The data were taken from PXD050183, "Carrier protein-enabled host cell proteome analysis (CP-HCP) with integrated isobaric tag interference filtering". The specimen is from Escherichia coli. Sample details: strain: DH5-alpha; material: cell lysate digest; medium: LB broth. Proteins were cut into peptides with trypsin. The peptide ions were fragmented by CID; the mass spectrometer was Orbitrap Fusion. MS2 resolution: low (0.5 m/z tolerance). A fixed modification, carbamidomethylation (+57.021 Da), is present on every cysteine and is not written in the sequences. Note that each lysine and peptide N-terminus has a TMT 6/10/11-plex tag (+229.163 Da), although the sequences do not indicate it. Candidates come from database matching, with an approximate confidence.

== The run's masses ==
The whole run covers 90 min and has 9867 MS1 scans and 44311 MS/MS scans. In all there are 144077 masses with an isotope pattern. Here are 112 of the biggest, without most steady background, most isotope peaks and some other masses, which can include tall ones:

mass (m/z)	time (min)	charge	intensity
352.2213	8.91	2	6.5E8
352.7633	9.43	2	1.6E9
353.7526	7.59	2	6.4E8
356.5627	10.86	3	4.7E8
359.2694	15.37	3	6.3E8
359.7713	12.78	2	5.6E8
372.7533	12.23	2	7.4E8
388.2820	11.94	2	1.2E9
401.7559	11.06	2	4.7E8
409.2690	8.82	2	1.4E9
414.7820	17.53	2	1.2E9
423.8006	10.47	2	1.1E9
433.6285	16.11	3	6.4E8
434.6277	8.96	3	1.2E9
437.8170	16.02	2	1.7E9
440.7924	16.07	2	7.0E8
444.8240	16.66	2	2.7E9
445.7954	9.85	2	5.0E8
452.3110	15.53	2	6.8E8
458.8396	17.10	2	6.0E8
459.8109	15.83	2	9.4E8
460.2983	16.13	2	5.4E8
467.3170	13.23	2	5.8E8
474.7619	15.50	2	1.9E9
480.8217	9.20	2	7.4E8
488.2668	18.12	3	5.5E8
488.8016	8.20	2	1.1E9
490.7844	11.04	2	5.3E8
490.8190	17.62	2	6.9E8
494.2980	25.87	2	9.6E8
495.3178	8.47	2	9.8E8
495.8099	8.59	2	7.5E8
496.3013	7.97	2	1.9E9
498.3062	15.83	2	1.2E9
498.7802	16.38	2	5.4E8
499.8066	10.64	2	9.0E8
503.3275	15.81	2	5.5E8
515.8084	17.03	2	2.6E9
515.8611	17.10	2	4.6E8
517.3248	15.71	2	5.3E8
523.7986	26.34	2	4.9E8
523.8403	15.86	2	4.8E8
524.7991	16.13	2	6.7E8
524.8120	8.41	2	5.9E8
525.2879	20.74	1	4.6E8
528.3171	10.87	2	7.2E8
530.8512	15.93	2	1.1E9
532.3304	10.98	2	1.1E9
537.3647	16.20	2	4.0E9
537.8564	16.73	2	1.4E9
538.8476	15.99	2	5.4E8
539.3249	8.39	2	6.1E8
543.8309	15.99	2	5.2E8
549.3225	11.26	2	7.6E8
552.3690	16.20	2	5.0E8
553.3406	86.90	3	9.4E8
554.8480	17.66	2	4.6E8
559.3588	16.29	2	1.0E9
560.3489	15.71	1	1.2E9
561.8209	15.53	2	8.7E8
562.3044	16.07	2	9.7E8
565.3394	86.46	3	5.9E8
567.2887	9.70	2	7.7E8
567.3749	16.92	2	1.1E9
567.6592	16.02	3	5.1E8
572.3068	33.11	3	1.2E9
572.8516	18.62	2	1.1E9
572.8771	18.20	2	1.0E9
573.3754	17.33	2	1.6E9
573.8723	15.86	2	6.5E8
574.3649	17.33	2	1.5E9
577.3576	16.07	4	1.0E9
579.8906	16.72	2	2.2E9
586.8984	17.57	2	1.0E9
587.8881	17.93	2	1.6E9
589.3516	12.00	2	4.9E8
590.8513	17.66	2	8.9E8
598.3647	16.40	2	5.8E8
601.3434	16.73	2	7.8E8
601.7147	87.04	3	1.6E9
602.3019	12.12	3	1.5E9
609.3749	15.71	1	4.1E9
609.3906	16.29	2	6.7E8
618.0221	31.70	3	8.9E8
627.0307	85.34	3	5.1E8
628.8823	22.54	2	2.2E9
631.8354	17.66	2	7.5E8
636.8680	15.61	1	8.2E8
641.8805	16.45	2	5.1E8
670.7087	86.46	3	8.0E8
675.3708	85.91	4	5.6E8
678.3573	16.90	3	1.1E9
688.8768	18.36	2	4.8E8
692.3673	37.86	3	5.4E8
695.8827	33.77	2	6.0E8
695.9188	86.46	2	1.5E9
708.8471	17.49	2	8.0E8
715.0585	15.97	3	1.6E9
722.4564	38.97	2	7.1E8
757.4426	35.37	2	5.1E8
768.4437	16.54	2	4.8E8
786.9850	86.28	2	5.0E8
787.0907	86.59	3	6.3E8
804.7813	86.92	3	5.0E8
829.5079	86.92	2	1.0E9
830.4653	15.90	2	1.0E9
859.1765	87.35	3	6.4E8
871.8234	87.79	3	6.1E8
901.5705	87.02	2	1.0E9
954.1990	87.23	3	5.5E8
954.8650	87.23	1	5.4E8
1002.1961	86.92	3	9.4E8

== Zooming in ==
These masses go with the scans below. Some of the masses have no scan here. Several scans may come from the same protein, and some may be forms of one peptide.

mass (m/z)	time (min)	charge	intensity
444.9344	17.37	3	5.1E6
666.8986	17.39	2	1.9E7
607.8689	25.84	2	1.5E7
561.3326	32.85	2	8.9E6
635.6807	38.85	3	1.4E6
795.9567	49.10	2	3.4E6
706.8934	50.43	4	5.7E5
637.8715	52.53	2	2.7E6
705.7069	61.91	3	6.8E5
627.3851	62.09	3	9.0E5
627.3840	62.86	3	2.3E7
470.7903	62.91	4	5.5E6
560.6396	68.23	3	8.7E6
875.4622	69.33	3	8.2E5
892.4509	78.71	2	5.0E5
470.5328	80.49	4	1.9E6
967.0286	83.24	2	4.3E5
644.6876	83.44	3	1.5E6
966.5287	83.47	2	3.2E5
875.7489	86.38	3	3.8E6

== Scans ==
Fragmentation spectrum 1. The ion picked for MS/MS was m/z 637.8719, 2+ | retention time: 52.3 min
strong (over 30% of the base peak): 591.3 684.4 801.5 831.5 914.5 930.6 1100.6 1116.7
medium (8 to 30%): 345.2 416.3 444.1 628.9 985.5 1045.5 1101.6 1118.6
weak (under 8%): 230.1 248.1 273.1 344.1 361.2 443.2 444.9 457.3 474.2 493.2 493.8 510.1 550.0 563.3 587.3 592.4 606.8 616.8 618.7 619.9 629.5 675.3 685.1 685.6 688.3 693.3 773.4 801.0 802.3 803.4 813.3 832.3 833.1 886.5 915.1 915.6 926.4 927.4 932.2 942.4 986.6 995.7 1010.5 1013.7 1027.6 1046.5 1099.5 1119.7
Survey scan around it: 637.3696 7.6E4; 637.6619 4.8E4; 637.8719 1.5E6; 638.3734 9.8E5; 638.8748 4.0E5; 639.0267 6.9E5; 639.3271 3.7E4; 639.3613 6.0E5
Rank 1: DVFPIIADR
P(correct): 99%
From: N5-carboxyaminoimidazole ribonucleotide synthase (purK, P09029)
Peak annotations:
1100.6 → b8
591.3 → b3
801.5 → b5
930.6 → y8
914.5 → b6
684.4 → y6
831.5 → y7
345.2 → b1
444.1 → b2
1101.6 → b8 13C
985.5 → b7
628.9 → p-H2O(2+)
416.3 → a2 or y7(2+)
563.3 → a3
592.4 → b3 13C
802.3 → b5 13C
344.1 → y3-NH3
457.3 → y4-NH3
273.1 → y2-NH3
688.3 → b4
832.3 → y7 13C
886.5 → a6
361.2 → y3
474.2 → y4
986.6 → b7 13C

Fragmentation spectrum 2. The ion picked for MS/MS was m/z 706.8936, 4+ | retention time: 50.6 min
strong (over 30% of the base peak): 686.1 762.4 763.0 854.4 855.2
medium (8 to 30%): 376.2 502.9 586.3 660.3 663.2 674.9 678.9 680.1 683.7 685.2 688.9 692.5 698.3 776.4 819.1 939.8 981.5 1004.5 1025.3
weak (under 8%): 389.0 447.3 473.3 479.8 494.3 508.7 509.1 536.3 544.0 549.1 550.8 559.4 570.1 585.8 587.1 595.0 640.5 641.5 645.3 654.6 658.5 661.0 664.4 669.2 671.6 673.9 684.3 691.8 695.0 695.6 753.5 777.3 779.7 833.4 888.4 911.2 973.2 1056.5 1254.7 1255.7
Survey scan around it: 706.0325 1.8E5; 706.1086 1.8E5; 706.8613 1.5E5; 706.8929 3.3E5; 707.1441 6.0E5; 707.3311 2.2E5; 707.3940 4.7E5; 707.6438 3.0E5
Rank 1: MGSTGIGNGIAIPHGKLEEDTLR
P(correct): 99%
From: Nitrogen regulatory protein (ptsN, P69829)
Peak annotations:
762.4 → y6
854.4 → y13(2+)
502.9 → b9(2+) or y11-H2O(3+)
819.1 → y12(2+)
1025.3 → y17(2+)
1004.5 → b9
939.8 → y15(2+)
586.3 → b11-H2O(2+) or b11-NH3(2+)
663.2 → b5
683.7 → y17(3+)
776.4 → b6
595.0 → b11(2+)
911.2 → y14(2+)
833.4 → b7

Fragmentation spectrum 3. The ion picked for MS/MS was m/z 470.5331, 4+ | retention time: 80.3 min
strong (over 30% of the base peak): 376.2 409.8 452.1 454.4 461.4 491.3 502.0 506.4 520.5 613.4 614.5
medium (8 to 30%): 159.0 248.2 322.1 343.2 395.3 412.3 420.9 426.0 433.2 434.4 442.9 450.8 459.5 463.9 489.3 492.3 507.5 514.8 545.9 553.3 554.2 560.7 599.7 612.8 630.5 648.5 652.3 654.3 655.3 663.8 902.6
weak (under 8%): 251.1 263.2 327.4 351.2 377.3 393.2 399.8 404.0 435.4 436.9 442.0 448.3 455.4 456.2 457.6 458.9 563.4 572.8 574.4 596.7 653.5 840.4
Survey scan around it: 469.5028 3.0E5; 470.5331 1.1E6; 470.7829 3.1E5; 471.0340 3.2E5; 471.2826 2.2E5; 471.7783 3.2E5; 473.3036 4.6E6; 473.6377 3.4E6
Rank 1: LPLVHLHWYDK
P(correct): 99%
From: N5-carboxyaminoimidazole ribonucleotide synthase (purK, P09029)
Peak annotations:
520.5 → b7(2+)
614.5 → y7(2+)
491.3 → y2
502.0 → b10(3+)
613.4 → b8(2+)
376.2 → y1
452.1 → b6(2+)
654.3 → y3
553.3 → b3
545.9 → y6(2+)
652.3 → b4
492.3 → y2 13C
442.9 → b6-H2O(2+) or y8(3+)
412.3 → a2
420.9 → y4(2+)
395.3 → b5(2+)
655.3 → y3 13C
554.2 → b3 13C
159.0 → imm. W
343.2 → b1
663.8 → y8(2+)
902.6 → b6
489.3 → y5(2+)
377.3 → y1 13C
840.4 → y4
653.5 → b4 13C

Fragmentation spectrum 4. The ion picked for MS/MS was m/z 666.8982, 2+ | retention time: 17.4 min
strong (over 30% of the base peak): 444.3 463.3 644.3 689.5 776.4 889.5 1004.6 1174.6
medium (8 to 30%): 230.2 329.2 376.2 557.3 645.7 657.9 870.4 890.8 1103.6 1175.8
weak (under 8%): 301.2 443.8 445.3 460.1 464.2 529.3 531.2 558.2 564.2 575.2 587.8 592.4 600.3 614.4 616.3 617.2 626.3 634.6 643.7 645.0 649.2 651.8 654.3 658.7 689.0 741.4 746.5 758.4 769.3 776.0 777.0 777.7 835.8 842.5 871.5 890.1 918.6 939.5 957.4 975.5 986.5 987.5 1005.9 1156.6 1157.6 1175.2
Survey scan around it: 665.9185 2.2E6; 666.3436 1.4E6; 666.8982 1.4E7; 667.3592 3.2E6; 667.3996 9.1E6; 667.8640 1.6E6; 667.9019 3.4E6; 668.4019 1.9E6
Rank 1: VDLSPESK
P(correct): 99%
From: Universal stress protein A (uspA, P0AED2)
Peak annotations:
889.5 → y6
444.3 → b2
689.5 → y4
644.3 → b4
776.4 → y5
1004.6 → y7
463.3 → y2
870.4 → b6
657.9 → p-H2O(2+)
557.3 → b3
329.2 → b1
376.2 → y1
301.2 → a1
957.4 → b7
616.3 → a4
592.4 → y3
464.2 → y2 13C
558.2 → b3 13C
529.3 → a3
626.3 → b4-H2O
987.5 → y7-NH3
842.5 → a6
758.4 → y5-H2O
741.4 → b5
939.5 → b7-H2O
986.5 → y7-H2O

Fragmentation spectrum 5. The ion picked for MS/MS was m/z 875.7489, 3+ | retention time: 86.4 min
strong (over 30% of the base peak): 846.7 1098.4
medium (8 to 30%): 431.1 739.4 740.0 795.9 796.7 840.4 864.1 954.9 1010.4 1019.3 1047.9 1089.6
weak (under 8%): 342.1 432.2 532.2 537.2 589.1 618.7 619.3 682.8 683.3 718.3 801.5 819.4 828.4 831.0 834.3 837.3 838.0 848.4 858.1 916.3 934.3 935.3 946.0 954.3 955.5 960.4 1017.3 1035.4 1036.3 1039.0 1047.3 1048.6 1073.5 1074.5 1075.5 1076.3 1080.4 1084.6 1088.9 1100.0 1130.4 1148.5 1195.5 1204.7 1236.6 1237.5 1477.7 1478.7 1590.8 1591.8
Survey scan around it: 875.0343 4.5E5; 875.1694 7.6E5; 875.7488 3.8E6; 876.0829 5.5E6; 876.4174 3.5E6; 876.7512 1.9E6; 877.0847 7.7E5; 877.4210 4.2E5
Rank 1: AAQSDEELYQIITDTEGTPDEA
P(correct): 90%
From: Nitrogen regulatory protein (ptsN, P69829)
Peak annotations:
1098.4 → b18(2+)
846.7 → b13(2+)
1010.4 → b16-H2O(2+) or b16-NH3(2+)
431.1 → y4
739.4 → b11(2+)
795.9 → b12(2+)
1047.9 → b17(2+)
954.9 → b15(2+)
1019.3 → b16(2+)
1035.4 → y10
1236.6 → b9
1073.5 → b8
589.1 → y6
432.2 → y4 13C
532.2 → y5
934.3 → y9
1036.3 → y10 13C
1088.9 → b18-H2O(2+)
1074.5 → b8 13C
1237.5 → b9 13C
935.3 → y9 13C
960.4 → b7
916.3 → y9-H2O
1148.5 → y11
1017.3 → y10-H2O
718.3 → y7
1478.7 → b11 13C
1590.8 → b12
1477.7 → b11
819.4 → y8

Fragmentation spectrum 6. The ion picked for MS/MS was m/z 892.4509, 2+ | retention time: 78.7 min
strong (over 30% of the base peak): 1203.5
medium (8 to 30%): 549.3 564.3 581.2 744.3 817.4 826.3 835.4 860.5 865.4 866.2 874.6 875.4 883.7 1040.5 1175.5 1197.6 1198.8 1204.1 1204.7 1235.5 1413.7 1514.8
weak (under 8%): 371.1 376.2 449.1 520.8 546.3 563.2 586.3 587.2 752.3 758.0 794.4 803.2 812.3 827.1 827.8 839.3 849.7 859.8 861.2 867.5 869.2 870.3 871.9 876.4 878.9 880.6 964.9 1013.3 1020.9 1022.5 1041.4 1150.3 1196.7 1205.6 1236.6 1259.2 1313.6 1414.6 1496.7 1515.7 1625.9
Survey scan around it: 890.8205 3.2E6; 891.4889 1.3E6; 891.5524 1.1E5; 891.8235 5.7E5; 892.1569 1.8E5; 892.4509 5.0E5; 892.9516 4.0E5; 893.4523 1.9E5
Rank 1: GFDGSTVFYPLTHN
P(correct): 99%
From: N5-carboxyaminoimidazole ribonucleotide synthase (purK, P09029)
Peak annotations:
1203.5 → b9
581.2 → y5
1040.5 → b8
883.7 → p-H2O(2+)
1514.8 → b12
1413.7 → b11
549.3 → b3
817.4 → b13-H2O(2+)
826.3 → b13(2+)
1235.5 → y11
744.3 → y6
865.4 → a7
564.3 → y5-NH3
1175.5 → a9
794.4 → b6
1496.7 → b12-H2O
1041.4 → b8 13C
371.1 → y3
1515.7 → b12 13C
1236.6 → y11 13C
563.2 → y5-H2O
1022.5 → b8-H2O
1414.6 → b11 13C
546.3 → y9(2+)

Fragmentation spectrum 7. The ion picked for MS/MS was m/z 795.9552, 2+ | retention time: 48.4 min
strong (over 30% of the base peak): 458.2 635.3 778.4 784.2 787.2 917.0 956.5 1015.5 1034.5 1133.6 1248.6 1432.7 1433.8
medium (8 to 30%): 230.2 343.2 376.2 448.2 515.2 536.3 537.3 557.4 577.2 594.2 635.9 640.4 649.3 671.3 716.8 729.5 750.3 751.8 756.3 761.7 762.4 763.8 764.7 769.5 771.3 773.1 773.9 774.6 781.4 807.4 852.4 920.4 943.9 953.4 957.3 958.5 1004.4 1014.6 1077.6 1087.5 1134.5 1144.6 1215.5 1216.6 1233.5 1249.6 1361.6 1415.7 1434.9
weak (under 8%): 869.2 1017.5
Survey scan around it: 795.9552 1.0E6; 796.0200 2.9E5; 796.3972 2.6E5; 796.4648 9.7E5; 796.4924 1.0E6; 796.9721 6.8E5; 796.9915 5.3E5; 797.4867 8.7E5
Rank 1: IDVNLGDMQK
P(correct): 99%
From: Universal stress protein A (uspA, P0AED2)
Peak annotations:
956.5 → b7
787.2 → p-H2O(2+)
635.3 → y3
1133.6 → y8
458.2 → b2
1248.6 → y9
1034.5 → y7
376.2 → y1
1215.5 → b9
671.3 → b4
957.3 → b7 13C
1216.6 → b9 13C
807.4 → y5
920.4 → y6
557.4 → b3
750.3 → y4
343.2 → b1
1087.5 → b8
1134.5 → y8 13C
1249.6 → y9 13C
1017.5 → y7-NH3

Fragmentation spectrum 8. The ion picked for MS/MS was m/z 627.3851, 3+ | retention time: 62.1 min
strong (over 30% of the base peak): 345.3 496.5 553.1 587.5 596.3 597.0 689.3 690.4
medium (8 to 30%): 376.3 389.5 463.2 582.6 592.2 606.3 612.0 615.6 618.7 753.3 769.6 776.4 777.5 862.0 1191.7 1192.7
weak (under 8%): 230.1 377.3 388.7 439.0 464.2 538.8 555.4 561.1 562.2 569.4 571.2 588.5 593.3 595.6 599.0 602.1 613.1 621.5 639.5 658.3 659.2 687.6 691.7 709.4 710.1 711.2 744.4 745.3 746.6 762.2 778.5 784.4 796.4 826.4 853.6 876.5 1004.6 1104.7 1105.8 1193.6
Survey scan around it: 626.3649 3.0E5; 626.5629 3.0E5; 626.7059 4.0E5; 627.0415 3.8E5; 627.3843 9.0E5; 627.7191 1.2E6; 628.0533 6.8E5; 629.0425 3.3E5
Compared with scan 4, the neutral mass is about 547.35 Da heavier. The peaks in common include scan 4's y1, y2, y3, y4, y5 and y7. Moved by the same mass: that scan's b1 to 876.5 (b6 here), b3 to 1104.7 (b8 here), b4 to 1191.7 (b9 here).
Rank 1: HILIAVDLSPESK
P(correct): 99%
From: Universal stress protein A (uspA, P0AED2)
Peak annotations:
689.3 → y4
596.3 → b9(2+)
553.1 → b8(2+)
345.3 → y4(2+)
690.4 → y4 13C
587.5 → b9-H2O(2+) or y9(2+)
496.5 → b7(2+)
776.4 → y5
753.3 → b12(2+)
1191.7 → b9
376.3 → y1
1192.7 → b9 13C
463.2 → y2
389.5 → b5(2+)
592.2 → y3
709.4 → b11(2+)
464.2 → y2 13C
1104.7 → b8
1004.6 → y7
876.5 → b6
1105.8 → b8 13C
377.3 → y1 13C

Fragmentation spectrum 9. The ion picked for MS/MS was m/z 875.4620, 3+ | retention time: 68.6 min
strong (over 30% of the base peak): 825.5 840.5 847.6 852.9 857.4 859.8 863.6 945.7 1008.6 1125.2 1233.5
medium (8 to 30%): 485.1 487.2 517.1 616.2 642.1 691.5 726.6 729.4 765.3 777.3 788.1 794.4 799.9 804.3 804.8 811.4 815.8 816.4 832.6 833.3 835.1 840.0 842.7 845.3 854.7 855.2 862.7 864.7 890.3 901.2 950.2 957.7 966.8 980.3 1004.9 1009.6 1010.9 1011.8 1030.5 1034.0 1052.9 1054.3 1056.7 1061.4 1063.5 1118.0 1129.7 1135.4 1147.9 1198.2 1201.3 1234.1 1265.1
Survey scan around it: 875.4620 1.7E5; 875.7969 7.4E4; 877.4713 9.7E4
Rank 1: DGTLISEPPSDFQVDRFDK
P(correct): 99%
From: Histidine biosynthesis bifunctional protein HisB (hisB, P06987)
Peak annotations:
840.5 → y12(2+)
1125.2 → b18(2+)
945.7 → b7
1008.6 → y6
816.4 → b6
729.4 → b5
794.4 → y4
616.2 → b4
1009.6 → y6 13C

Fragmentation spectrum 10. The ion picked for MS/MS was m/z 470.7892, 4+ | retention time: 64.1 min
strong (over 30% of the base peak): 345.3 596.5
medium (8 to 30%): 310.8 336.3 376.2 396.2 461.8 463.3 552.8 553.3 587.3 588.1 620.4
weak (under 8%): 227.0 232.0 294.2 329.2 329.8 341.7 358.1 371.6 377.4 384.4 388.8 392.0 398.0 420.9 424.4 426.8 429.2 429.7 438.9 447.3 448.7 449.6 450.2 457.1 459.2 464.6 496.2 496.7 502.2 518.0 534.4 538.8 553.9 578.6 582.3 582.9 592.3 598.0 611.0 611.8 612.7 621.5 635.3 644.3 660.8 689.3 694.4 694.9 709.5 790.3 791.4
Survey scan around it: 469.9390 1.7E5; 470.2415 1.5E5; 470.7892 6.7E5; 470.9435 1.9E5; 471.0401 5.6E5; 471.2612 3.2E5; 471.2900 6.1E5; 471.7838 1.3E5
Same neutral mass as scan 8, at another charge, but 2 min later. The peaks in common include that scan's b8(2+), b9(2+), b11(2+), y1, y2, y3, y4 and y4(2+).
Rank 1: HILIAVDLSPESK
P(correct): 99%
From: Universal stress protein A (uspA, P0AED2)
Peak annotations:
345.3 → y4(2+)
596.5 → b9(2+)
587.3 → b9-H2O(2+)
376.2 → y1
463.3 → y2
553.3 → b8(2+)
644.3 → y10(2+)
689.3 → y4
438.9 → b6(2+)
709.5 → b11(2+)
592.3 → y3
377.4 → y1 13C

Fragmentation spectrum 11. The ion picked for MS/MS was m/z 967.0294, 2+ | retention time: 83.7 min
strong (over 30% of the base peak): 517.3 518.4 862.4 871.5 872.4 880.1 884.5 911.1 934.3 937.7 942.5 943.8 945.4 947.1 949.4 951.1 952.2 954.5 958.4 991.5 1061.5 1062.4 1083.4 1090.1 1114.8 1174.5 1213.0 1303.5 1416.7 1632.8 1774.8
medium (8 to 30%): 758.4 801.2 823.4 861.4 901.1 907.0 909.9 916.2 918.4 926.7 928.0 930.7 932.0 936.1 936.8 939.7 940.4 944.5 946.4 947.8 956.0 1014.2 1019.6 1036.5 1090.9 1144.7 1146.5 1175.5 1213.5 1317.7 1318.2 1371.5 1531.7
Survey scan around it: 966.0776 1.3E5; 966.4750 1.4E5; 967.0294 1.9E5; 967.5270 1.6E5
Rank 1: ATDIQLAEN(+0.98)MGITGLR
P(correct): 85%
From: Histidine biosynthesis bifunctional protein HisB (hisB, P06987)
Peak annotations:
1416.7 → y13
517.3 → b3
942.5 → b7
1062.4 → y10
1303.5 → y12
1632.8 → y15
991.5 → y9
871.5 → b6
862.4 → y8
518.4 → b3 13C
1531.7 → y14
758.4 → b5
1317.7 → b10

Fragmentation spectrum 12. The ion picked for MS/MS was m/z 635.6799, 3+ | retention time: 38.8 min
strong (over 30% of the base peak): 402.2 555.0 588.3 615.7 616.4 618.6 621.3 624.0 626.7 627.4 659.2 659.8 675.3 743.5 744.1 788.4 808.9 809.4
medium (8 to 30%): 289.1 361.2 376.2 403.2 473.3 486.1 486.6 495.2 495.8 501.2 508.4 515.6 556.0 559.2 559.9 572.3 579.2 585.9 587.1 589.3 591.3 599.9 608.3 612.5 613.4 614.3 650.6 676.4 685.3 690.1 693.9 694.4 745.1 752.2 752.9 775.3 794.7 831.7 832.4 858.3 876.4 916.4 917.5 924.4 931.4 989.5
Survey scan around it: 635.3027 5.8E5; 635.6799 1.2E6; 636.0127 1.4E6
Rank 1: TNNDTTLQLSSVLNR
P(correct): 99%
From: Nitrogen regulatory protein (ptsN, P69829)
Peak annotations:
615.7 → b9(2+)
616.4 → y11(2+)
743.5 → b12-H2O(2+)
675.3 → y6
402.2 → y3
659.2 → b10(2+)
588.3 → y5
808.9 → b13(2+)
788.4 → y7
676.4 → y6 13C
559.2 → b3 or b8(2+)
289.1 → y2
693.9 → b11-H2O(2+)
495.2 → b7(2+)
501.2 → y4
515.6 → y9(2+)
876.4 → b6
916.4 → y8
403.2 → y3 13C
775.3 → b5
989.5 → b7

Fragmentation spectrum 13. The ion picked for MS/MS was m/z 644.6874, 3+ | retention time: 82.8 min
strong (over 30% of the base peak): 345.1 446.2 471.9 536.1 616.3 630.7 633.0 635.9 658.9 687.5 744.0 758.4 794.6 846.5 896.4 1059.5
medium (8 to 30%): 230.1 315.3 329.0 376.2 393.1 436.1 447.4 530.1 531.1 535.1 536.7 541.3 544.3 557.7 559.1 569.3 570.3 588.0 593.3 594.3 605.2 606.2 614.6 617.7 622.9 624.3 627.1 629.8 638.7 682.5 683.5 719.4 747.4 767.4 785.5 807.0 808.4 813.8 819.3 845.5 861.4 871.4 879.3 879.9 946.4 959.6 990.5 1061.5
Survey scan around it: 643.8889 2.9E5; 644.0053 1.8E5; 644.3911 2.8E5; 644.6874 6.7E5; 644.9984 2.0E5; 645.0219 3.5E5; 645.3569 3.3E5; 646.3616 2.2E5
Rank 1: ATDIQLAENMGITGLR
P(correct): 99%
From: Histidine biosynthesis bifunctional protein HisB (hisB, P06987)
Peak annotations:
658.9 → b10(2+)
744.0 → b12(2+)
616.3 → y6
794.6 → b13(2+)
687.5 → b11(2+)
446.2 → y4
758.4 → b5
536.1 → b8(2+)
345.1 → y3
813.8 → b14-H2O(2+)
861.4 → y8
541.3 → y5-H2O
871.4 → b6
747.4 → y7
531.1 → y10(2+)
879.3 → b15(2+)
588.0 → y11(2+)
990.5 → y9
1061.5 → y10
447.4 → y4 13C
638.7 → p-H2O(3+)
785.5 → b13-H2O(2+)
593.3 → b9(2+)

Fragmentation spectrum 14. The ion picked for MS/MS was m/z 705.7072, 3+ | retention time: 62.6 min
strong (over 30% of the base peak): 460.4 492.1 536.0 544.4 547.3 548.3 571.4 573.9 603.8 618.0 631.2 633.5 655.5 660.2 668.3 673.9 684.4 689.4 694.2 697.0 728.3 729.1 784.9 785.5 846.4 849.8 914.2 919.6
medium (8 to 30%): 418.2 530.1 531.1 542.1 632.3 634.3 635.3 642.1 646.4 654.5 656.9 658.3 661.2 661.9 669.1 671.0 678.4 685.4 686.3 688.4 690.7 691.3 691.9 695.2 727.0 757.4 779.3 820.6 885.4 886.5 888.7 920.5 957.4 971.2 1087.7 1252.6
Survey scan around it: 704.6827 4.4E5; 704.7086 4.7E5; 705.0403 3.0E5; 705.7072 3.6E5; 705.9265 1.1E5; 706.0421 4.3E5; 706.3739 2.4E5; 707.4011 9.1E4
Rank 1: QIALTEQGAQWLEENR
P(correct): 90%
From: Transcriptional regulator YqjI (yqjI, P64588)
Peak annotations:
728.3 → b11(2+)
536.0 → b8(2+)
914.2 → b14(2+)
784.9 → b12(2+)
571.4 → b9(2+)
547.3 → y4
846.4 → y6
655.5 → b4
660.2 → y5
849.8 → b13(2+)
418.2 → y3
957.4 → y7-NH3
635.3 → b10(2+)
971.2 → b15(2+)
885.4 → b6
530.1 → y4-NH3

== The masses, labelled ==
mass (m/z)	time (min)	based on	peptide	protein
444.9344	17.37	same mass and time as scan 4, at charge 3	VDLSPESK	uspA
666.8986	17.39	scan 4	VDLSPESK	uspA
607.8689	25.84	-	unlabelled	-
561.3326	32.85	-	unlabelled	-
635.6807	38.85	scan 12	TNNDTTLQLSSVLNR	ptsN
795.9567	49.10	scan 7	IDVNLGDMQK	uspA
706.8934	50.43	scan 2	MGSTGIGNGIAIPHGKLEEDTLR	ptsN
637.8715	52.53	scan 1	DVFPIIADR	purK
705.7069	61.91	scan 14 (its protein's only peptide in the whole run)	QIALTEQGAQWLEENR	yqjI (rests on one peptide)
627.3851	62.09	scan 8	HILIAVDLSPESK	uspA
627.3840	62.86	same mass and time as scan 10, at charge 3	HILIAVDLSPESK	uspA
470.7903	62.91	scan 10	HILIAVDLSPESK	uspA
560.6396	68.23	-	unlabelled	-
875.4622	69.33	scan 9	DGTLISEPPSDFQVDRFDK	hisB
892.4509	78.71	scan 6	GFDGSTVFYPLTHN	purK
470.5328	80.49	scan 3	LPLVHLHWYDK	purK
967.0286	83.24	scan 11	ATDIQLAEN(+0.98)MGITGLR	hisB
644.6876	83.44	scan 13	ATDIQLAENMGITGLR	hisB
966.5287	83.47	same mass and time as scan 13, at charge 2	ATDIQLAENMGITGLR	hisB
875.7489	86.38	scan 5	AAQSDEELYQIITDTEGTPDEA	ptsN

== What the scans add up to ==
- Scans 1, 3 and 6: 3 peptides of N5-carboxyaminoimidazole ribonucleotide synthase (purK, P09029). These scans cover residues 72-80, 169-182 and 297-307 of its 355 residues.
- Scans 2, 5 and 12: 3 peptides of Nitrogen regulatory protein (ptsN, P69829). These scans cover residues 2-16, 60-82 and 142-163 of its 163 residues.
- Scans 4, 7, 8 and 10: 3 peptides of Universal stress protein A (uspA, P0AED2). These scans cover residues 5-17 and 51-60 of its 144 residues.
- Scans 9, 11 and 13: 2 peptides of Histidine biosynthesis bifunctional protein HisB (hisB, P06987). These scans cover residues 11-29 and 132-147 of its 355 residues.